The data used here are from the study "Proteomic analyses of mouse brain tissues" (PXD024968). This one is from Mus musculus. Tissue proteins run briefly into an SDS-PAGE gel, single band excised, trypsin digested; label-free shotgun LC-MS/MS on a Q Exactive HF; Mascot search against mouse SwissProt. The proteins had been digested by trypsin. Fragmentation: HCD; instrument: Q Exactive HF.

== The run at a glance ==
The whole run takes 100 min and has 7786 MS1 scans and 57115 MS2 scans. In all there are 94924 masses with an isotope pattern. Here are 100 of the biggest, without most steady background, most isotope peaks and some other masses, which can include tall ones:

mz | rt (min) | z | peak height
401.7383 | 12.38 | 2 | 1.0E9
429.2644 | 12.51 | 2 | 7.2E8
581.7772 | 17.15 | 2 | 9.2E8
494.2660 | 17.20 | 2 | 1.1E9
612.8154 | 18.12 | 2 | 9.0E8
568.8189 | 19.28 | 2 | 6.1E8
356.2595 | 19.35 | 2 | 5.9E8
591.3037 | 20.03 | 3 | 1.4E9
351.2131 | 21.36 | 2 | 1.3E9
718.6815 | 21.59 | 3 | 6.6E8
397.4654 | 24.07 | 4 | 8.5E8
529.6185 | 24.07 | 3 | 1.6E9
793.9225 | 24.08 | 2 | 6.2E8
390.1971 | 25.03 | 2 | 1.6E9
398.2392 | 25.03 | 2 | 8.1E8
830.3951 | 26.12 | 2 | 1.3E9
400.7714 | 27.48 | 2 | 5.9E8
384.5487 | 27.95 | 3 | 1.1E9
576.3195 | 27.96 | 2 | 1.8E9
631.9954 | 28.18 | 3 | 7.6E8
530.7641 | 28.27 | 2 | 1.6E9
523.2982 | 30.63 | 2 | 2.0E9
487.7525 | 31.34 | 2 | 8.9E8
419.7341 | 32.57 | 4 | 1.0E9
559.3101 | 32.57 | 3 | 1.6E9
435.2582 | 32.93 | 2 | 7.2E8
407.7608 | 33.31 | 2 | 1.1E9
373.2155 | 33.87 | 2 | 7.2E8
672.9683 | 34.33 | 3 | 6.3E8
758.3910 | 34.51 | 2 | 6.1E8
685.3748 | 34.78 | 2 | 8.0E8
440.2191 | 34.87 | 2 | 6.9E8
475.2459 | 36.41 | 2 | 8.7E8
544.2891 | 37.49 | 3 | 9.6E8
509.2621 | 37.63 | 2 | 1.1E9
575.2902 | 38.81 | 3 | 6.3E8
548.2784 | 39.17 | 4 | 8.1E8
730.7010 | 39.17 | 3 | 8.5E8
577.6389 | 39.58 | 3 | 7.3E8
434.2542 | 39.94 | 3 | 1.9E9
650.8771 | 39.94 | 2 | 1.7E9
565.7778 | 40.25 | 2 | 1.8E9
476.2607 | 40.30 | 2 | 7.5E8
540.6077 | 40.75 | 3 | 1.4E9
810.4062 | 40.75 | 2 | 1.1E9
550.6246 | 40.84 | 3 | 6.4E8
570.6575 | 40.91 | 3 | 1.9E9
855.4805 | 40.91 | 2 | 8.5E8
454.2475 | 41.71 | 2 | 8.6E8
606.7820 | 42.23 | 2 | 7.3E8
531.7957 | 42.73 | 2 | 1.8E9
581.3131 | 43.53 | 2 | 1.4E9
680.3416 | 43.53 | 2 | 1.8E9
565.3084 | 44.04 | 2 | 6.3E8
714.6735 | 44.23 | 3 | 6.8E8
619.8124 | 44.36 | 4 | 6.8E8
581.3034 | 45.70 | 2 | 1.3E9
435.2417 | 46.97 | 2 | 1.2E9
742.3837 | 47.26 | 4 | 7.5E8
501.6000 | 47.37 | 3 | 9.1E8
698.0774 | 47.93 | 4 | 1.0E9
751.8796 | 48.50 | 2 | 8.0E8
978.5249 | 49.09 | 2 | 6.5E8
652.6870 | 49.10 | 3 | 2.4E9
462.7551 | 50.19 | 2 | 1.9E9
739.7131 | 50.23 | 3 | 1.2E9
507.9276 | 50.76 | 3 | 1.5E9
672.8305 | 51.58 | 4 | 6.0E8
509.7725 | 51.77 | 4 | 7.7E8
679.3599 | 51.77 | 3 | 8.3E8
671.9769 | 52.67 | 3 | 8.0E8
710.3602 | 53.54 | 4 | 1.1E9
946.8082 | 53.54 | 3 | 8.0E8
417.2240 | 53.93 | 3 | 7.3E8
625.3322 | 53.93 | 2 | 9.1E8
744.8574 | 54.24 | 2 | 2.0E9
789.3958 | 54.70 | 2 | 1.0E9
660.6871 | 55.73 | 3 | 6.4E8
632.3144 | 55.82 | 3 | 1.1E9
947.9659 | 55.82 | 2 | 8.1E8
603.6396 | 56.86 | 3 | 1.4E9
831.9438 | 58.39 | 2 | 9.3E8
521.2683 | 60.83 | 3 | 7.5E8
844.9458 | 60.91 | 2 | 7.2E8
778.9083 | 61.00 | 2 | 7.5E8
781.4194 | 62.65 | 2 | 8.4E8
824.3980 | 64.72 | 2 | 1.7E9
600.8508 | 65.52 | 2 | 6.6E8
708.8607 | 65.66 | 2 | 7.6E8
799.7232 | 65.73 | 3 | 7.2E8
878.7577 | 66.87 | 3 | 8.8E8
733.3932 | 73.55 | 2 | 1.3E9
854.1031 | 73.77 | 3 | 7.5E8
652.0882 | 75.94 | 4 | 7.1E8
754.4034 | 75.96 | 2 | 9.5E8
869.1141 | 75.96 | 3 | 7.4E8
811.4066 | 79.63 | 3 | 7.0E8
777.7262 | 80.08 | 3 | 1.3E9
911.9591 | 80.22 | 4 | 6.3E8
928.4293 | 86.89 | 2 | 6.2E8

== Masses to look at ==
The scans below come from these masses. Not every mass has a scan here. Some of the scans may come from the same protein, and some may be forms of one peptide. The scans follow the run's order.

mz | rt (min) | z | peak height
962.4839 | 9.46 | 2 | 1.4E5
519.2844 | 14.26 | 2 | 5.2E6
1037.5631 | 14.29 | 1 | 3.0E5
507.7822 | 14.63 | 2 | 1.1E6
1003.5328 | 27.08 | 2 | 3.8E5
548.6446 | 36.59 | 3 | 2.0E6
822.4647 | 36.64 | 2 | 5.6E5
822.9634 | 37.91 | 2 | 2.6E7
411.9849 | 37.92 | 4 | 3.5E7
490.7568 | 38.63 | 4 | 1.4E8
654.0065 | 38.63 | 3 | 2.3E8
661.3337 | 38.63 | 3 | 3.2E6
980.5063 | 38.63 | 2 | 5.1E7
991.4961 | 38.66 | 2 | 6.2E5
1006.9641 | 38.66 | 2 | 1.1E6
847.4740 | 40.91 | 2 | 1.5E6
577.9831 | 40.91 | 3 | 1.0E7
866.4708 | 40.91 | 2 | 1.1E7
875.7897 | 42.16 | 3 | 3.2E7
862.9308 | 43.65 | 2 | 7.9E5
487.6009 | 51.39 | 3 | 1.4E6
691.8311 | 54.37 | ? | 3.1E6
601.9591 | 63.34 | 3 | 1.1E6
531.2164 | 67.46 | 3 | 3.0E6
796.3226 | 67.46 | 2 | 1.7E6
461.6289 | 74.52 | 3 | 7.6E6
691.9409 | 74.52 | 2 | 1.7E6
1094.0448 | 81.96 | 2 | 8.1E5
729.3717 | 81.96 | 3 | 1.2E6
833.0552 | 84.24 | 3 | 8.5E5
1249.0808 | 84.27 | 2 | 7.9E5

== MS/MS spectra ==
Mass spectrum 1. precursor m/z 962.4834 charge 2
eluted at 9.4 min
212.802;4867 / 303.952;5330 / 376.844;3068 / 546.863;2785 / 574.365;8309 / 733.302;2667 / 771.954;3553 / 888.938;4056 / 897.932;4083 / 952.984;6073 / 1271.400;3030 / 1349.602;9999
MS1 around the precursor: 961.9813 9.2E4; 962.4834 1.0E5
Leading candidate: not identified

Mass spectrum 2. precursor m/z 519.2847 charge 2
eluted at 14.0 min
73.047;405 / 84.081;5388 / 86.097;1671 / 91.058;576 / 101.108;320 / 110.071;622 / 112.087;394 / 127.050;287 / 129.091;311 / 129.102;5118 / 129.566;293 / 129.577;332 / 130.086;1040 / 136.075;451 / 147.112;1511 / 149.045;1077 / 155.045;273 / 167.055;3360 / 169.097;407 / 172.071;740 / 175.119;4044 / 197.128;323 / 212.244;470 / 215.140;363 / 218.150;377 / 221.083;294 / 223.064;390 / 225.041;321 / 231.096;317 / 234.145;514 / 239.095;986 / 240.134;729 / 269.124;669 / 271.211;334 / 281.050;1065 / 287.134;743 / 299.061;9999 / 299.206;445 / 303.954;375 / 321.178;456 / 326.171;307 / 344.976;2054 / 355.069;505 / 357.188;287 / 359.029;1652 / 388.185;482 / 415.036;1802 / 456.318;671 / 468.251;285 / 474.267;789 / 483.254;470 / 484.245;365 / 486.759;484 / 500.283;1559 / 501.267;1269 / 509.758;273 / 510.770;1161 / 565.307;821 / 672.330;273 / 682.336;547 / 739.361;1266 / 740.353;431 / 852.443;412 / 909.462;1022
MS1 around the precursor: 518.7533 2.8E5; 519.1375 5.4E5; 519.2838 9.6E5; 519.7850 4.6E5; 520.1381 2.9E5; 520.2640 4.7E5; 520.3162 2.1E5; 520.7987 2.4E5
Leading candidate: KGIGPTYSSK 99%
From: Adenylosuccinate synthetase isozyme 1 (Adss1, P28650)
Marked peaks:
84.08: immonium K-NH3
86.10: immonium L/I
101.11: a1
129.10: y1-H2O
130.09: y1-NH3
136.08: immonium Y
147.11: y1
169.10: b2-NH3
234.15: y2
271.21: a3
299.21: b3
321.18: y3
484.25: y4
510.77: p-NH3^2+
682.34: y6
739.36: y7
852.44: y8
909.46: y9

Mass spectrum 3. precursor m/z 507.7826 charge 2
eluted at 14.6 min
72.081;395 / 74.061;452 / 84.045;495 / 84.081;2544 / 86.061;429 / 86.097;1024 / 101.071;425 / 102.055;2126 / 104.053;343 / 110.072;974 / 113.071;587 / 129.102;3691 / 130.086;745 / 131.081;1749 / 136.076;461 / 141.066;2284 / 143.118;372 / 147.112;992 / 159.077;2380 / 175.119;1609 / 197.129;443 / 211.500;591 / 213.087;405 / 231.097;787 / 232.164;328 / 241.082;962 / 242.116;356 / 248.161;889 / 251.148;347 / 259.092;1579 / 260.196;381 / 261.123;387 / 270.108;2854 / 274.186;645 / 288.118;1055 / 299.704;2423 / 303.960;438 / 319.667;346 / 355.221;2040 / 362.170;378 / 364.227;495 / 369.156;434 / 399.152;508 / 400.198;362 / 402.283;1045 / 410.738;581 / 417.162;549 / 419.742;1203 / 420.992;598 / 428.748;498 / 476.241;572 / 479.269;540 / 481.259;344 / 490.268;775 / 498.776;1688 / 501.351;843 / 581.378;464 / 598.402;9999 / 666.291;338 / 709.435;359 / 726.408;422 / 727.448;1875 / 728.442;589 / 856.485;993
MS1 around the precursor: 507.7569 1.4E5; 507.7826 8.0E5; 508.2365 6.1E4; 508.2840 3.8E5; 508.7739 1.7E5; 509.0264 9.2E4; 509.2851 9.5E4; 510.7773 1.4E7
Leading candidate: GTEEPVKVR 99%
From: Filamin-C (Flnc, Q8VHX6)
Marked peaks:
72.08: immonium V
74.06: immonium T
84.05: immonium E-H2O
84.08: immonium K-NH3
102.06: immonium E
131.08: a2
141.07: b2-H2O
159.08: b2
175.12: y1
197.13: PV internal
213.09: TE-H2O internal
231.10: TE internal
241.08: EE-H2O internal
259.09: EE internal
270.11: b3-H2O
274.19: y2
288.12: b3
299.70: y5^2+
355.22: y6-H2O^2+
364.23: y6^2+
399.15: b4-H2O
402.28: y3
417.16: b4
419.74: y7-H2O^2+
428.75: y7^2+
479.27: y8^2+
498.78: p-H2O^2+
501.35: y4
581.38: y5-NH3
598.40: y5
709.44: y6-H2O
727.45: y6
856.49: y7

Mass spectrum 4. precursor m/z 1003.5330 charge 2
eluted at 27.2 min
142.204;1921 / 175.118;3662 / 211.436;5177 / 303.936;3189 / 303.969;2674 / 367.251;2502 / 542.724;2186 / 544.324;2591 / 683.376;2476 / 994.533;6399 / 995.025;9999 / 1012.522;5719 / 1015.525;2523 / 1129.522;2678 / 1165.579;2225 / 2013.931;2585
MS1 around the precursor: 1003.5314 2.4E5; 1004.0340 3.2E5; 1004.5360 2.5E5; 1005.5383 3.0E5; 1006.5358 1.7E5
Leading candidate: RPIPC[+57.0215]KLEPGGGAEAQAVR 60%; alternatively something else 40%
From: Filamin-C (Flnc, Q8VHX6), if the peptide is right
Marked peaks:
175.12: y1
367.25: b3
544.32: y5
683.38: y14-NH3^2+
994.53: b8
995.03: p-NH3^2+
1012.52: y11

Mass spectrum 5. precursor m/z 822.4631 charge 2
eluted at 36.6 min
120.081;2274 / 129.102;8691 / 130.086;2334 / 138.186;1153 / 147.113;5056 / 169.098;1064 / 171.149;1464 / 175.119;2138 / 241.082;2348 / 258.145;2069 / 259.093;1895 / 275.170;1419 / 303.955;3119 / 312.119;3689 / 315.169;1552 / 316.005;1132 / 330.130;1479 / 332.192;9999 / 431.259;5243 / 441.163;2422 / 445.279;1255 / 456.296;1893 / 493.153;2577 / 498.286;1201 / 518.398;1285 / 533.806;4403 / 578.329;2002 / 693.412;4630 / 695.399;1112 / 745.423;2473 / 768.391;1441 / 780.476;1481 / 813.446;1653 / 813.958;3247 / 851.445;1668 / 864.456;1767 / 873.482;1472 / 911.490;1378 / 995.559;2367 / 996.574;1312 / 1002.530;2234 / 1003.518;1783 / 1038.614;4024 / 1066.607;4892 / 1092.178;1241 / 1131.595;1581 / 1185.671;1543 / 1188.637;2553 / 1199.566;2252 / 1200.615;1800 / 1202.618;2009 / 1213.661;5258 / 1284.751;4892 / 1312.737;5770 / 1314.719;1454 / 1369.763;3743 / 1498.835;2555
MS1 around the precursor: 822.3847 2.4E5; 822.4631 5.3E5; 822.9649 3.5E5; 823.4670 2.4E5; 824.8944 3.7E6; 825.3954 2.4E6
Leading candidate: VVTRGPGLSQAFVGQK 99%
From: Filamin-C (Flnc, Q8VHX6)
Marked peaks:
120.08: immonium F
129.10: y1-H2O
130.09: y1-NH3
147.11: y1
171.15: a2
258.15: y2-NH3
275.17: y2
315.17: y3-NH3
332.19: y3
431.26: y4
456.30: b4
498.29: b10^2+
533.81: b11^2+
578.33: y5
780.48: b8
813.45: p-H2O^2+
813.96: p-NH3^2+
864.46: y8
995.56: b10
1066.61: b11
1131.60: y11
1185.67: a12
1188.64: y12
1213.66: b12
1312.74: b13
1369.76: b14

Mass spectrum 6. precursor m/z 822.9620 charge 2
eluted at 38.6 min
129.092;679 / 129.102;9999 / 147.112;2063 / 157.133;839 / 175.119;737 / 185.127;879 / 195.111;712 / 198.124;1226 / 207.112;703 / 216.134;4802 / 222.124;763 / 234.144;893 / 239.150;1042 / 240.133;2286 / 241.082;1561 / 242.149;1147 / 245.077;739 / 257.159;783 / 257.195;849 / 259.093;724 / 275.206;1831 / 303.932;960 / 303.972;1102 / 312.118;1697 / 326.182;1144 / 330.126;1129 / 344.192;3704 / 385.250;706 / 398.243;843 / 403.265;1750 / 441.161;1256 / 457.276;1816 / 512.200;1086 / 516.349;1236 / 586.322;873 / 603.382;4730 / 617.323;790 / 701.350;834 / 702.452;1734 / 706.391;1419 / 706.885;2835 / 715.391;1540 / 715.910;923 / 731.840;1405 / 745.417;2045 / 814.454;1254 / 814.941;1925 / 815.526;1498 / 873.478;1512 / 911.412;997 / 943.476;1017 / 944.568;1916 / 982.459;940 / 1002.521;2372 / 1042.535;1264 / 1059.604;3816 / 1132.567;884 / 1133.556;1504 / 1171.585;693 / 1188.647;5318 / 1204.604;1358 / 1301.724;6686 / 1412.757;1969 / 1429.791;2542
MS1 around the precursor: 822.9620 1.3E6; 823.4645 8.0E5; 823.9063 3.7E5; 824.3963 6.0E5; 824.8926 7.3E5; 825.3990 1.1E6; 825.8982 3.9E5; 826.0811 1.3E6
Leading candidate: SKQLEDELVSLQKK 99%
From: Tropomyosin alpha-1 chain (Tpm1, P58771)
Marked peaks:
129.10: y1-H2O
147.11: y1
198.12: b2-H2O
216.13: b2
242.15: QL internal
245.08: ED internal
257.16: KQ internal
257.20: y2-H2O
275.21: y2
326.18: b3-H2O
344.19: b3
403.27: y3
457.28: b4
516.35: y4
586.32: b5
603.38: y5
701.35: b6
702.45: y6
706.39: y12-H2O^2+
706.89: y12-NH3^2+
715.39: y12^2+
814.45: p-NH3^2+
815.53: y7
943.48: b8
944.57: y8
1042.54: b9
1059.60: y9
1188.65: y10
1301.72: y11
1412.76: y12-NH3
1429.79: y12

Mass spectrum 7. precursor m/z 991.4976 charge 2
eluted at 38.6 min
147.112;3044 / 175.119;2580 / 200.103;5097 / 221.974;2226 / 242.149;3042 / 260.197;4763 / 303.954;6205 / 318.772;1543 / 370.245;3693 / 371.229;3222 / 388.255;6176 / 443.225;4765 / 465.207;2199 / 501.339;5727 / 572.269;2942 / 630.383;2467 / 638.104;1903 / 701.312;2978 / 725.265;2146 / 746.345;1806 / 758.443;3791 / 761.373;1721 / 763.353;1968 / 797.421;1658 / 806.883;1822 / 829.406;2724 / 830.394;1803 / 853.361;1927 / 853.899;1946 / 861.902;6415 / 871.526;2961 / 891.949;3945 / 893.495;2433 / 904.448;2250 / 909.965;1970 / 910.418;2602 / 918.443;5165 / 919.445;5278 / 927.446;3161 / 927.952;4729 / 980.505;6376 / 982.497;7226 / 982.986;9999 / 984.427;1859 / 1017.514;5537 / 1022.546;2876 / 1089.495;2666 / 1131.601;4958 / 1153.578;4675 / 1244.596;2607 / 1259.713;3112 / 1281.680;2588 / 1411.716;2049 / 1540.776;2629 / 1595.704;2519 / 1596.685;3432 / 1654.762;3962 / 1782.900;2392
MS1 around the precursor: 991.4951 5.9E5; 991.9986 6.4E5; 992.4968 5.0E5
Leading candidate: AQKDEEKMEIQEIQLK with a sodium ion in place of a proton (+21.982 Da) (unlocalised) 90%
From: Tropomyosin alpha-1 chain (Tpm1, P58771)
Marked peaks:
147.11: y1
200.10: b2
242.15: IQ internal
260.20: y2
370.25: y3-H2O
371.23: y3-NH3
388.26: y3
443.23: b4
501.34: y4
572.27: b5
630.38: y5
701.31: b6
758.44: y6
829.41: b7
861.90: b14^2+
871.53: y7
891.95: y14^2+
918.44: b15^2+
982.50: p-H2O^2+
982.99: p-NH3^2+
1022.55: y8
1153.58: y9
1281.68: y10
1782.90: y14

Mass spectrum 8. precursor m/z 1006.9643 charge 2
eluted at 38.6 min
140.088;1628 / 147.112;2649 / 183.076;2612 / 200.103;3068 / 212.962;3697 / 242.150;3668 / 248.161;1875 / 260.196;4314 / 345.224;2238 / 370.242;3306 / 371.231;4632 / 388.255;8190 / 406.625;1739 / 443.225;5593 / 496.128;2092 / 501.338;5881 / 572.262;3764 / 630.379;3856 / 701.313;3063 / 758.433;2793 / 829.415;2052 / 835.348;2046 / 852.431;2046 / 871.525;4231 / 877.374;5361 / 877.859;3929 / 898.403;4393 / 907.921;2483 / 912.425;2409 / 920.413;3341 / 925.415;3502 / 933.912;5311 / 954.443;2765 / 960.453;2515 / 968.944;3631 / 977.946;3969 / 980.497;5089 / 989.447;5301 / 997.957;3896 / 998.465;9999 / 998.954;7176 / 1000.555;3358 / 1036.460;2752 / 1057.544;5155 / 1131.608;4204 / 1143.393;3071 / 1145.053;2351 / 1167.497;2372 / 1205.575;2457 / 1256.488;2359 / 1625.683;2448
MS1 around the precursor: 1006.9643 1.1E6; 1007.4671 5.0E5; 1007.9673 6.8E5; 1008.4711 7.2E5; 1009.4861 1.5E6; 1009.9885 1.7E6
Against scan 7, the neutral mass is about 30.93 Da heavier. The peaks in common include scan 7's b7, y1, y2, y3, y4, y5, y6 and y7. Shifted by that mass, divided by the ion's charge: that scan's b14^2+ to 877.37, b15^2+ to 933.91.
Leading candidate: AQKDEEKMEIQEIQLK and an iron(III) ion in place of three protons (+52.911 Da), position not fixed by the fragments 90%
From: Tropomyosin alpha-1 chain (Tpm1, P58771)
Marked peaks:
147.11: y1
183.08: b2-NH3
200.10: b2
242.15: IQ internal
260.20: y2
370.24: y3-H2O
371.23: y3-NH3
388.26: y3
443.23: b4
501.34: y4
572.26: b5
630.38: y5
701.31: b6
758.43: y6
829.42: b7
871.53: y7
877.37: b14^2+
898.40: y14-H2O^2+
933.91: b15^2+
960.45: b8
997.96: p-H2O^2+
998.47: p-NH3^2+
1036.46: y8-NH3
1167.50: y9-NH3
1625.68: b13

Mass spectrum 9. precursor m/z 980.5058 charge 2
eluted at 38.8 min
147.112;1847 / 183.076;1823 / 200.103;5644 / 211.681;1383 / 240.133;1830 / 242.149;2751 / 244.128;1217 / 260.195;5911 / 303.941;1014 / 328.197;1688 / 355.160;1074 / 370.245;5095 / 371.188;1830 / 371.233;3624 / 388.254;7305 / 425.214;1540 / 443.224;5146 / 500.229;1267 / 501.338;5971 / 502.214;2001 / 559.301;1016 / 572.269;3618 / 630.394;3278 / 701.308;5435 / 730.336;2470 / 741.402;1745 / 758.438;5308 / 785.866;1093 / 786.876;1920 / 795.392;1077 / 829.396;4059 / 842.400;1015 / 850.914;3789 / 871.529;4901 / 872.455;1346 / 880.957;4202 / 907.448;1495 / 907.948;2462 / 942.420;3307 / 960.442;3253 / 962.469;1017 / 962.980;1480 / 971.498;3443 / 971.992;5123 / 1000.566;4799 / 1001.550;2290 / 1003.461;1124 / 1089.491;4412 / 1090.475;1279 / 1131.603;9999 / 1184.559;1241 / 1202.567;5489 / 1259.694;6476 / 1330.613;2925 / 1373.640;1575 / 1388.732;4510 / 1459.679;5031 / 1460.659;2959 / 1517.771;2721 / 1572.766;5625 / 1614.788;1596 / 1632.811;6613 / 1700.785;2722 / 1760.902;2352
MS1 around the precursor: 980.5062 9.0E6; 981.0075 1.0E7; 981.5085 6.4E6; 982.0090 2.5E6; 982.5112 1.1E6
Relative to scan 7, the neutral mass is about 21.98 Da lighter. Recurring here: scan 7's b6, b7, y1, y2, y3, y4, y6 and y7. Moved by the same mass, divided by the ion's charge: that scan's b14^2+ to 850.91, b15^2+ to 907.45, y8 to 1000.57, y9 to 1131.60, y10 to 1259.69.
Leading candidate: AQKDEEKMEIQEIQLK 99%
From: Tropomyosin alpha-1 chain (Tpm1, P58771)
Marked peaks:
147.11: y1
183.08: b2-NH3
200.10: b2
242.15: IQ internal
244.13: KD internal
260.20: y2
328.20: b3
370.25: y3-H2O
371.23: y3-NH3
388.25: y3
425.21: b4-H2O
443.22: b4
501.34: y4
502.21: KDEE internal
572.27: b5
701.31: b6
730.34: b12^2+
741.40: y6-NH3
758.44: y6
786.88: b13^2+
829.40: b7
842.40: b14-NH3^2+
850.91: b14^2+
871.53: y7
880.96: y14^2+
907.45: b15^2+
907.95: b15^2+ M+1
942.42: b8-H2O
960.44: b8
971.50: p-H2O^2+
971.99: p-NH3^2+
1000.57: y8
1089.49: b9
1131.60: y9
1184.56: b10-H2O
1202.57: b10
1259.69: y10
1330.61: b11
1388.73: y11
1459.68: b12
1517.77: y12
1572.77: b13
1614.79: y13-H2O
1632.81: y13
1760.90: y14

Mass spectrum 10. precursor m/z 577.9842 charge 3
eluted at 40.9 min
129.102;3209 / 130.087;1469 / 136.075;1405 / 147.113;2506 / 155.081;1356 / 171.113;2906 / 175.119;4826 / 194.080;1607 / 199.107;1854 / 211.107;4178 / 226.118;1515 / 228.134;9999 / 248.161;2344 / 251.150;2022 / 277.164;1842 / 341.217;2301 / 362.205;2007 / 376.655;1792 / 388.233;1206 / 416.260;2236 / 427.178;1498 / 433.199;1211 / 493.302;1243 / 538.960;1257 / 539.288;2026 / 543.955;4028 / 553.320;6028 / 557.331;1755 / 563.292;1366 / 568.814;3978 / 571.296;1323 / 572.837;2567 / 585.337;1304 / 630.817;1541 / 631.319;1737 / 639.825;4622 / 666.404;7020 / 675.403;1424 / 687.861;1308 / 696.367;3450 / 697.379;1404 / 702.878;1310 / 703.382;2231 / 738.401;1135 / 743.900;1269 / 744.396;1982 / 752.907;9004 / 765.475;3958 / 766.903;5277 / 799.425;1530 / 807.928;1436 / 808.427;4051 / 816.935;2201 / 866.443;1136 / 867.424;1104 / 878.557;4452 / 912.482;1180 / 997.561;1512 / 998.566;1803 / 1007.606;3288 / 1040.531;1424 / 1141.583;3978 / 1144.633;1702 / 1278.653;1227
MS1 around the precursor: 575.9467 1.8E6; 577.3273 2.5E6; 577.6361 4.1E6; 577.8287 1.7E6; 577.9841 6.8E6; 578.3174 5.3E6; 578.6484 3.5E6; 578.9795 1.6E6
Leading candidate: TPGVM[+15.9949]DSFLVLHQLR isolated at M+3 90%
From: Myosin-7B (Myh7b, A2AQP0)
Marked peaks:
171.11: a2
175.12: y1
199.11: b2
228.13: a3
277.16: y4^2+
416.26: y3
553.32: y4
571.30: p-NH3^3+
666.40: y5
687.86: y11^2+
765.48: y6
878.56: y7

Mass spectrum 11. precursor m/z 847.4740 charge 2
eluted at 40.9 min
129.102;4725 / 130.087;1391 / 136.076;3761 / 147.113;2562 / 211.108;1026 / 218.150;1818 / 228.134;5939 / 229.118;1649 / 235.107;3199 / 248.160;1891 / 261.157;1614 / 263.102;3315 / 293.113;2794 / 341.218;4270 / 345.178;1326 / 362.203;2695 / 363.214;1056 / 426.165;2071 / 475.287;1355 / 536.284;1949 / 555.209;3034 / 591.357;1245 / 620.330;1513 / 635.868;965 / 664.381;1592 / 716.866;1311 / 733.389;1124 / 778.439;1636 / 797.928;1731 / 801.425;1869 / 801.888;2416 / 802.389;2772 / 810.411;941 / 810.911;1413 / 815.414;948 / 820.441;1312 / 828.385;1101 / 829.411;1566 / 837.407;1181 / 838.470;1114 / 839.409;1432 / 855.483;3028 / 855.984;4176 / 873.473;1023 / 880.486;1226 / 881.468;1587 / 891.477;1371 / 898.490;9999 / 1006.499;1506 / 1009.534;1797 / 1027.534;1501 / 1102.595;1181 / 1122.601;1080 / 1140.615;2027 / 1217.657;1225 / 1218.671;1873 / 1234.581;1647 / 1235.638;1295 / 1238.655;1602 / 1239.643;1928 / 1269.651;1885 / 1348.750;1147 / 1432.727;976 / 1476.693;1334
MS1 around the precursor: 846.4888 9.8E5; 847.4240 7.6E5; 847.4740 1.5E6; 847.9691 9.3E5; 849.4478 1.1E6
Leading candidate: LNLLHSQNTGLLNQK isolated at M+1 80%; alternatively something else 20%
From: Myosin-7B (Myh7b, A2AQP0), if the peptide is right
Marked peaks:
129.10: y1-H2O
130.09: y1-NH3
147.11: y1
211.11: b2-NH3
228.13: b2
341.22: b3
591.36: b5
620.33: y11^2+
1239.64: y11

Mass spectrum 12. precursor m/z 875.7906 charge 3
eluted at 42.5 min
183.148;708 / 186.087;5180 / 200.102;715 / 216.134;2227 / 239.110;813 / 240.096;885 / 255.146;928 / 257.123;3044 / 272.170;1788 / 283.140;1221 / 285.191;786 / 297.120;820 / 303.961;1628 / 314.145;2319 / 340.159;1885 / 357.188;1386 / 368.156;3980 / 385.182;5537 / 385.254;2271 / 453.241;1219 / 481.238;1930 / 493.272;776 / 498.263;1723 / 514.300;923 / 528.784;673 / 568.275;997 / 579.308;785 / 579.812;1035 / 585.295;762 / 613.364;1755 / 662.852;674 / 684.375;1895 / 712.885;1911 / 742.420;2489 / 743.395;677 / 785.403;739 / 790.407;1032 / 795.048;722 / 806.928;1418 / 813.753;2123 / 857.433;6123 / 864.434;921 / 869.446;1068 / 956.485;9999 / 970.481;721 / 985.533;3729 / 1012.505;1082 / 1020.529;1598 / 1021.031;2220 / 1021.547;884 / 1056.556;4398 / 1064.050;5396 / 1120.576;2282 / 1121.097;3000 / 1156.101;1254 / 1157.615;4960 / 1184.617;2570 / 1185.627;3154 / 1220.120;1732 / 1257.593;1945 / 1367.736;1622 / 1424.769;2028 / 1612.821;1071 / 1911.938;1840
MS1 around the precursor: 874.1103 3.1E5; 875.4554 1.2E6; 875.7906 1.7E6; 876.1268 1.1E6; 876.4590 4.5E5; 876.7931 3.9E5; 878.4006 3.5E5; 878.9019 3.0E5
Leading candidate: NAAGAISKPSDSTGPITAKDEVELPR isolated at M+1 90%
From: Titin (Ttn, A2ASS6)
Marked peaks:
186.09: b2
200.10: AAG internal
216.13: SK internal
239.11: b3-H2O
240.10: b3-NH3
255.15: y2-NH3
257.12: b3
272.17: y2
297.12: b4-NH3
314.15: b4
357.19: a5
368.16: b5-NH3
385.18: b5
385.25: y3
481.24: b6-NH3
493.27: y8^2+
498.26: b6
514.30: y4
528.78: y9^2+
568.28: b7-NH3
579.31: y10^2+
579.81: y10^2+ M+1
585.30: b7
613.36: y5
684.38: y12^2+
712.89: y13^2+
742.42: y6
806.93: y15^2+
813.75: y24^3+
857.43: y7
864.43: y16^2+
869.45: p-H2O^3+
956.49: y18^2+
985.53: y8
1012.51: b11
1020.53: y19^2+
1021.03: y19^2+ M+1
1056.56: y9
1064.05: y20^2+
1156.10: y22^2+
1157.62: y10
1184.62: y23^2+
1220.12: y24^2+
1257.59: b14
1367.74: y12
1424.77: y13
1911.94: y18

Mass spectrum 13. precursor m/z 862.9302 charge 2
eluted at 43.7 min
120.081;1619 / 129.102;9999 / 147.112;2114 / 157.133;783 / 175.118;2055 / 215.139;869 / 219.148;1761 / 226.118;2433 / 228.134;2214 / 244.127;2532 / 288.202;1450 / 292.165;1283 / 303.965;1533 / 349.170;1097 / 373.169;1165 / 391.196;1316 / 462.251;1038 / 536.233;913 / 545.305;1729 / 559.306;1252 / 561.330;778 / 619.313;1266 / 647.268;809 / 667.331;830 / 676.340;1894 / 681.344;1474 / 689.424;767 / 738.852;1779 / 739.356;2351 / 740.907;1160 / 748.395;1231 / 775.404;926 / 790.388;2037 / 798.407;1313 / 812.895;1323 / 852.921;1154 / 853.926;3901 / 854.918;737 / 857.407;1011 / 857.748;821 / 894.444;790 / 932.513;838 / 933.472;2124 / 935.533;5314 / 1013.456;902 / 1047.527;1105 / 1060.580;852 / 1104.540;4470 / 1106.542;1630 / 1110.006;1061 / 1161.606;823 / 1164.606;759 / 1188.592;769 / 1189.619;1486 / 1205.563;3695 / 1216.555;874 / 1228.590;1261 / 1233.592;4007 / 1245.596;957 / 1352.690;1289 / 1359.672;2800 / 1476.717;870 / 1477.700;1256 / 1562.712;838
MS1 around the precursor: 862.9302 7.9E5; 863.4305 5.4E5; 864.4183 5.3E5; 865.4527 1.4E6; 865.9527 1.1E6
Leading candidate: EDKYEEEIKVLSDK 99%
From: Tropomyosin alpha-1 chain (Tpm1, P58771)
Marked peaks:
129.10: y1-H2O
147.11: y1
244.13: y2-H2O
349.17: y3
373.17: b3
462.25: y4
536.23: b4
561.33: y5
647.27: b5-H2O
689.42: y6
740.91: y12^2+
798.41: y13^2+
853.93: p-H2O^2+
1060.58: y9
1189.62: y10
1245.60: b10-H2O
1352.69: y11
1359.67: b11-NH3

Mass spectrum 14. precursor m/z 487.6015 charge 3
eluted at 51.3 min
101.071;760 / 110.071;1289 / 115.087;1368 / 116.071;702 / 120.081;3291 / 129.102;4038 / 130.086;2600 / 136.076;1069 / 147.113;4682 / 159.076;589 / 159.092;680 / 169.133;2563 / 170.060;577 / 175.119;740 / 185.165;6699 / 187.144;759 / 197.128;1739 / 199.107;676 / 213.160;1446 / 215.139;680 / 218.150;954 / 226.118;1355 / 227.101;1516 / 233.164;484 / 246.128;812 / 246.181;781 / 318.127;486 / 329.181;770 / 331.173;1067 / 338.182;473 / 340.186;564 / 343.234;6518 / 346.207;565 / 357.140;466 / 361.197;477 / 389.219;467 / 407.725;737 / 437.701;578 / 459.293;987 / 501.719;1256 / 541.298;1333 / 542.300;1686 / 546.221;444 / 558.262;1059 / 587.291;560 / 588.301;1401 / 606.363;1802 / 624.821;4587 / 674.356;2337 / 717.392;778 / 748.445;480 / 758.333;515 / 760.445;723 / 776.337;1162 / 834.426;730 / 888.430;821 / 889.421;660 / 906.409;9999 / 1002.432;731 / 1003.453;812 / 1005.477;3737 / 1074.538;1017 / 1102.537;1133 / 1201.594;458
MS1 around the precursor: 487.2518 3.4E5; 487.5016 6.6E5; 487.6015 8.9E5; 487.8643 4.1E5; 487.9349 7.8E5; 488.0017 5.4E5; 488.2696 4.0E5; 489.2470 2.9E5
Leading candidate: IVGFRPEFGDPVK 99%
From: Protein ATP1B4 (Atp1b4, Q99ME6)
Marked peaks:
120.08: immonium F
129.10: y1-H2O
130.09: y1-NH3
147.11: y1
185.17: a2
213.16: b2
246.18: y2
343.23: y3
361.20: GFR internal
546.22: PEFGD internal
624.82: y11^2+
674.36: y12^2+

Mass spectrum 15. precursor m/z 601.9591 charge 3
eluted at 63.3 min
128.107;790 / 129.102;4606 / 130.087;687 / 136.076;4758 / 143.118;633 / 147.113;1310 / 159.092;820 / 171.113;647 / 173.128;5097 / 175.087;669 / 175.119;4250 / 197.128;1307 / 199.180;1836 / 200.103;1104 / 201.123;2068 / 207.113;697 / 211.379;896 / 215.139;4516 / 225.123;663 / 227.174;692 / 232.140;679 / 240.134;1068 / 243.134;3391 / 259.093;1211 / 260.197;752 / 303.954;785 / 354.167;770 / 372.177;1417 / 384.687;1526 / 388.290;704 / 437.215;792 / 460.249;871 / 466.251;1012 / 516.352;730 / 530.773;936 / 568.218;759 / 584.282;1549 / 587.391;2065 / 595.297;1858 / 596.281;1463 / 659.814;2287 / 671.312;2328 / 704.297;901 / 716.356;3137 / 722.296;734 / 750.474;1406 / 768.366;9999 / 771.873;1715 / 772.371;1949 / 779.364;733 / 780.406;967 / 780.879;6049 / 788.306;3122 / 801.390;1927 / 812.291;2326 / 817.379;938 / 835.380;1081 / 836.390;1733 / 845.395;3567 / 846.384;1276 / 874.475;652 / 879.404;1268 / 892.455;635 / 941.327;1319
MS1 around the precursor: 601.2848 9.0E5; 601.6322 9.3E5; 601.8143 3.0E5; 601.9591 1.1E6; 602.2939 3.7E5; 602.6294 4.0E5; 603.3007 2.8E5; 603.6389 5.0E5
Leading candidate: IEELEEEIEAERASR isolated at M+1 90%
From: Myosin-4 (Myh4, Q5SX39) (or a close relative)
Marked peaks:
175.12: y1
215.14: a2
225.12: b2-H2O
243.13: b2
354.17: b3-H2O
372.18: b3
466.25: y8^2+
530.77: y9^2+
595.30: y10^2+
659.81: y11^2+
716.36: y12^2+
771.87: y13-H2O^2+
772.37: y13-NH3^2+
780.88: y13^2+
801.39: y7-NH3
836.39: y14-H2O^2+
845.40: y14^2+

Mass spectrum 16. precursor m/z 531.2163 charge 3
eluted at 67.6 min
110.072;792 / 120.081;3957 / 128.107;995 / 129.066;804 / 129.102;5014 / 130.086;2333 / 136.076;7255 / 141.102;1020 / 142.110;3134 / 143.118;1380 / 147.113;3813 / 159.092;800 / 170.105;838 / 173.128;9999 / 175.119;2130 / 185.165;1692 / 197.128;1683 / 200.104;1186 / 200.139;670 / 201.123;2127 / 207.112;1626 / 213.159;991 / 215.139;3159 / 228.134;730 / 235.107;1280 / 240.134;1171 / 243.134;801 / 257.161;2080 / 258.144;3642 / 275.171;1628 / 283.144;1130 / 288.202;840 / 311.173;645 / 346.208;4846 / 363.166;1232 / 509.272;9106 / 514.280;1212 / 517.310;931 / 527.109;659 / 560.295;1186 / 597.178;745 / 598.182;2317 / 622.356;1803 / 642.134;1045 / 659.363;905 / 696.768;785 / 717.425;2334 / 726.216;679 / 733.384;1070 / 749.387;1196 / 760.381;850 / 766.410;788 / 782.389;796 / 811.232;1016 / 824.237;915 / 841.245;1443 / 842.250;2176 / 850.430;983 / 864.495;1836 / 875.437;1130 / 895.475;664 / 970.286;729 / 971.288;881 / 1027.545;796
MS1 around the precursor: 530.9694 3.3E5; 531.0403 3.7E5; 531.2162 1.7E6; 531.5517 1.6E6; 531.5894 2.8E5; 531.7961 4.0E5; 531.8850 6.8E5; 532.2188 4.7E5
Leading candidate: SIDDLEDELYAQK + an iron(III) ion in place of three protons (+52.911 Da) (site open) 90%
From: Tropomyosin alpha-1 chain (Tpm1, P58771)
Marked peaks:
129.10: y1-H2O
130.09: y1-NH3
136.08: immonium Y
147.11: y1
173.13: a2
200.10: AQ internal
201.12: b2
207.11: YA-CO internal
215.14: LE-CO internal
235.11: YA internal
243.13: LE internal
257.16: y2-H2O
258.14: y2-NH3
275.17: y2
346.21: y3
363.17: YAQ internal
509.27: y4
597.18: b5
622.36: y5
726.22: b6
733.38: y6-H2O
841.25: b7
970.29: b8
971.29: b8 M+1

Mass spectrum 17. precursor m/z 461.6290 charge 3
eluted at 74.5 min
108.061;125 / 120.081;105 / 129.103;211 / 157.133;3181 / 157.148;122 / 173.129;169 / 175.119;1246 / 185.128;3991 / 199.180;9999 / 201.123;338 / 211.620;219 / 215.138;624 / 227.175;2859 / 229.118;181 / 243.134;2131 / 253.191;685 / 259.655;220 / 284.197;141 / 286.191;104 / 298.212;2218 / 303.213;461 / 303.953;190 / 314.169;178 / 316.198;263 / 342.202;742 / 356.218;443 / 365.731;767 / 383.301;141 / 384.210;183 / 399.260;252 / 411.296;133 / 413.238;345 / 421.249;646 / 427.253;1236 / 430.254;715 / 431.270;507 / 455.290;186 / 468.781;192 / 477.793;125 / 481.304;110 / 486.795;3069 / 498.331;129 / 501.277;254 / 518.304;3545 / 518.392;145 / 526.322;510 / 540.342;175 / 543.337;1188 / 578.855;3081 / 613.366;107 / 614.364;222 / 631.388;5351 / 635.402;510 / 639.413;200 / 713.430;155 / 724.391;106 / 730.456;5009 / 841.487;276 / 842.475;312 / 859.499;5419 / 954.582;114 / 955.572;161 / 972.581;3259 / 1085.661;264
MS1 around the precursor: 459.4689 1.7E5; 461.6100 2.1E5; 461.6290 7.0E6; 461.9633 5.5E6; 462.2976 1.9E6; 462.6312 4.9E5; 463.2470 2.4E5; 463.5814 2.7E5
Leading candidate: LIALLEVLSQKR 99%
From: Filamin-C (Flnc, Q8VHX6) (or a close relative)
Marked peaks:
157.13: IA-CO internal
173.13: LS-CO internal
175.12: y1
185.13: IA internal
199.18: a2
201.12: LS internal
215.14: LE-CO internal
227.18: b2
229.12: EV internal
243.13: LE internal
259.66: y4^2+
286.19: y2-NH3
298.21: b3
303.21: y2
316.20: y5^2+
342.20: LEV internal
356.22: LLE internal
365.73: y6^2+
383.30: a4
411.30: b4
421.25: y7-H2O^2+
427.25: ALLE internal
430.25: y7^2+
431.27: y3
477.79: y8-H2O^2+
486.80: y8^2+
501.28: y4-NH3
518.30: y4
543.34: y9^2+
578.86: y10^2+
614.36: y5-NH3
631.39: y5
635.40: y11^2+
713.43: y6-NH3
730.46: y6
841.49: y7-H2O
842.48: y7-NH3
859.50: y7
972.58: y8
1085.66: y9

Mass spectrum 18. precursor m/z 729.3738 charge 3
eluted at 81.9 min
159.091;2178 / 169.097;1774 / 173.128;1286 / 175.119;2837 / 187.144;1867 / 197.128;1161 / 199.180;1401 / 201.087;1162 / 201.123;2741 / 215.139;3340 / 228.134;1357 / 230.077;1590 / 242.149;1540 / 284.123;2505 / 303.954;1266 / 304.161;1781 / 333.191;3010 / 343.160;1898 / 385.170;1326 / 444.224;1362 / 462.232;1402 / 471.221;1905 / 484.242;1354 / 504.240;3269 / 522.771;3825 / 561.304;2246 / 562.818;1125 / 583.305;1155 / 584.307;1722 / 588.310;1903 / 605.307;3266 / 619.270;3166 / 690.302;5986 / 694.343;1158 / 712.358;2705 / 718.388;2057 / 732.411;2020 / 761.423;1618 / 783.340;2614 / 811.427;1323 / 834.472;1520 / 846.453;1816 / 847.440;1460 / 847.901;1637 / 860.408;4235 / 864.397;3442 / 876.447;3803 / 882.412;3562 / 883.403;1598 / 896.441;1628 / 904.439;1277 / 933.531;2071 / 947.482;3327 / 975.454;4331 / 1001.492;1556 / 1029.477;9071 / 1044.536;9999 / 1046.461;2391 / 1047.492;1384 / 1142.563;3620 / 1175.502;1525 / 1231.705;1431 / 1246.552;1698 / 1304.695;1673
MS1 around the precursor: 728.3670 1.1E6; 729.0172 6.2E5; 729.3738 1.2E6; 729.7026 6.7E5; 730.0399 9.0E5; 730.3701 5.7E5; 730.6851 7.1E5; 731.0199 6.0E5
Leading candidate: DGLWSHSVFLPADTVVEWK 90%
From: Starch-binding domain-containing protein 1 (Stbd1, Q8C7E7)
Marked peaks:
159.09: immonium W
284.12: PAD internal
333.19: y2
385.17: PADT internal
444.22: y3-H2O
462.23: y3
484.24: PADTV internal
522.77: y9^2+
561.30: y4
583.31: PADTVV internal
761.42: y6
783.34: b7
864.40: b8-H2O
876.45: y7
882.41: b8
947.48: y8
1029.48: b9
1044.54: y9
1142.56: b10
1304.70: y11

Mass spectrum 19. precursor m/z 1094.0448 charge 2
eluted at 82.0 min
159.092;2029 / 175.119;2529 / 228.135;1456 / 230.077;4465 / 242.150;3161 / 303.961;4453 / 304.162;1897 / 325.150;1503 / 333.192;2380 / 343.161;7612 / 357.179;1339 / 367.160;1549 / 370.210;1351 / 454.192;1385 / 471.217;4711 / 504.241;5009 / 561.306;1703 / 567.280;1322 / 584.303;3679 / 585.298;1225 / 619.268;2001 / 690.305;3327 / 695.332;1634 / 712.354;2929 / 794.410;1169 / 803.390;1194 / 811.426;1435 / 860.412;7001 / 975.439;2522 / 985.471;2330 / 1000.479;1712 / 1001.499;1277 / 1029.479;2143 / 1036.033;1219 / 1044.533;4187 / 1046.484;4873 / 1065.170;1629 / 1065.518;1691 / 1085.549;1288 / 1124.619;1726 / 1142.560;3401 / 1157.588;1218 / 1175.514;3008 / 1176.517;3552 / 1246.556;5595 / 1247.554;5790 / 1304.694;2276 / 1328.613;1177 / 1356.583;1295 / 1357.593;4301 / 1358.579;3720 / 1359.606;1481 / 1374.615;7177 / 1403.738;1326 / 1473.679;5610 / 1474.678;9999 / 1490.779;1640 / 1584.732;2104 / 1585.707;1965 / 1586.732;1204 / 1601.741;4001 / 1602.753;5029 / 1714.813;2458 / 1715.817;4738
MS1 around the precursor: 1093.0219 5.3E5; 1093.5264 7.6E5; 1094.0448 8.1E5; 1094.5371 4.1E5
Leading candidate: DGLWSHSVFLPADTVVEWK isolated at M+1 80%; alternatively something else 20%
From: Starch-binding domain-containing protein 1 (Stbd1, Q8C7E7), if the peptide is right
Marked peaks:
159.09: immonium W
333.19: y2
561.31: y4
1029.48: b9
1036.03: y18^2+
1044.53: y9
1142.56: b10
1304.69: y11
1403.74: y12
1490.78: y13

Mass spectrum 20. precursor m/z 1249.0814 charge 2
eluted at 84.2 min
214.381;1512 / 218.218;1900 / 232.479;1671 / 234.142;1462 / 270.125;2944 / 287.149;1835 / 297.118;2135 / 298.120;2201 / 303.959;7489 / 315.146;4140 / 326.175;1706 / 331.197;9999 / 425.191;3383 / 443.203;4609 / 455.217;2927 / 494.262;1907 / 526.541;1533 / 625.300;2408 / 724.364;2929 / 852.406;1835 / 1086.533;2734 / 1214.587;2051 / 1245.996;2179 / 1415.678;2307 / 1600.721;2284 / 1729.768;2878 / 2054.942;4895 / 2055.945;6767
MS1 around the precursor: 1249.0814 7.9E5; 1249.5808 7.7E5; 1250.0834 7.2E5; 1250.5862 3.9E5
Leading candidate: QWQPDIEWAEQFSGAVMYPSK 99%
From: NADH dehydrogenase [ubiquinone] iron-sulfur protein 2, mitochondrial (Ndufs2, Q91WD5)
Marked peaks:
234.14: y2
287.15: a2
298.12: b2-NH3
315.15: b2
331.20: y3
425.19: b3-H2O
443.20: b3
455.22: PDIE internal
494.26: y4
625.30: y5
724.36: y6
1086.53: y10
1214.59: y11
1600.72: y14
1729.77: y15
2054.94: y18
2055.95: y18 M+1

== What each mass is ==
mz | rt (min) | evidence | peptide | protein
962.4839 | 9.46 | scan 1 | unassigned | -
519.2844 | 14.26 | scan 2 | KGIGPTYSSK | Adss1
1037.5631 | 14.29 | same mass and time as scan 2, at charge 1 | KGIGPTYSSK | Adss1
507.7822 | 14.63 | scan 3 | GTEEPVKVR | Flnc
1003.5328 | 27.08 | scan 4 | RPIPC[+57.0215]KLEPGGGAEAQAVR (uncertain) | Flnc, if the peptide is right
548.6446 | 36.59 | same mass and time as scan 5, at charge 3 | VVTRGPGLSQAFVGQK | Flnc
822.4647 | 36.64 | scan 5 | VVTRGPGLSQAFVGQK | Flnc
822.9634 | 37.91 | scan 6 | SKQLEDELVSLQKK | Tpm1
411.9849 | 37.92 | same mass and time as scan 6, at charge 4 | SKQLEDELVSLQKK | Tpm1
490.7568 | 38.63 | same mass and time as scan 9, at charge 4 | AQKDEEKMEIQEIQLK | Tpm1
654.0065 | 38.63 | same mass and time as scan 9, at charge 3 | AQKDEEKMEIQEIQLK | Tpm1
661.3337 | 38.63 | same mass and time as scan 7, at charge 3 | AQKDEEKMEIQEIQLK with a sodium ion in place of a proton (+21.982 Da) (unlocalised) | Tpm1
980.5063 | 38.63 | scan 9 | AQKDEEKMEIQEIQLK | Tpm1
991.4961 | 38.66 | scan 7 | AQKDEEKMEIQEIQLK and a sodium ion in place of a proton (+21.982 Da), position not fixed by the fragments | Tpm1
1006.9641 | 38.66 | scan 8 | AQKDEEKMEIQEIQLK, carrying an iron(III) ion in place of three protons (+52.911 Da) at an undetermined site | Tpm1
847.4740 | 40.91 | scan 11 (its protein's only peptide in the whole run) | LNLLHSQNTGLLNQK isolated at M+1 (uncertain) | Myh7b, if the peptide is right (rests on one peptide)
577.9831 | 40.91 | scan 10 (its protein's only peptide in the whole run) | TPGVM[+15.9949]DSFLVLHQLR isolated at M+3 | Myh7b (rests on one peptide)
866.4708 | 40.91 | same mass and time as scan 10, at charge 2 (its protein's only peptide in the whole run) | TPGVM[+15.9949]DSFLVLHQLR isolated at M+3 | Myh7b (rests on one peptide)
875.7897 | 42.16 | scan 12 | NAAGAISKPSDSTGPITAKDEVELPR isolated at M+1 | Ttn
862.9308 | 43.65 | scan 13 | EDKYEEEIKVLSDK | Tpm1
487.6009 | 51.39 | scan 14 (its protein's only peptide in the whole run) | IVGFRPEFGDPVK | Atp1b4 (rests on one peptide)
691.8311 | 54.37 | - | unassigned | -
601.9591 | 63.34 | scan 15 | IEELEEEIEAERASR isolated at M+1 | Myh4 (or a close relative)
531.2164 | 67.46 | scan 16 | SIDDLEDELYAQK with an iron(III) ion in place of three protons (+52.911 Da); the site is not settled | Tpm1
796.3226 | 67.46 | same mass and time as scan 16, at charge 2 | SIDDLEDELYAQK and an iron(III) ion in place of three protons (+52.911 Da), position not fixed by the fragments | Tpm1
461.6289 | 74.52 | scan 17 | LIALLEVLSQKR | Flnc (or a close relative)
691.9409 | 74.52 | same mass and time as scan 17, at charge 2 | LIALLEVLSQKR | Flnc (or a close relative)
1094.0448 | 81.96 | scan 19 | DGLWSHSVFLPADTVVEWK isolated at M+1 (uncertain) | Stbd1, if the peptide is right
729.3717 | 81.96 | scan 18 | DGLWSHSVFLPADTVVEWK | Stbd1
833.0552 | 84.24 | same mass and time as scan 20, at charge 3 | QWQPDIEWAEQFSGAVMYPSK | Ndufs2
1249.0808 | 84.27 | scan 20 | QWQPDIEWAEQFSGAVMYPSK | Ndufs2

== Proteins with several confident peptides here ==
- Scans 3, 5 and 17: 3 peptides of Filamin-C (Flnc, Q8VHX6). These scans cover residues 71-82, 519-527 and 2639-2654 of its 2726 residues. 1 of the peptides could also come from a close relative. Scan 4 may belong here too.
- Scans 6, 7, 8, 9, 13 and 16: 4 peptides of Tropomyosin alpha-1 chain (Tpm1, P58771). These scans cover residues 36-49, 134-149, 218-231 and 252-264 of its 284 residues.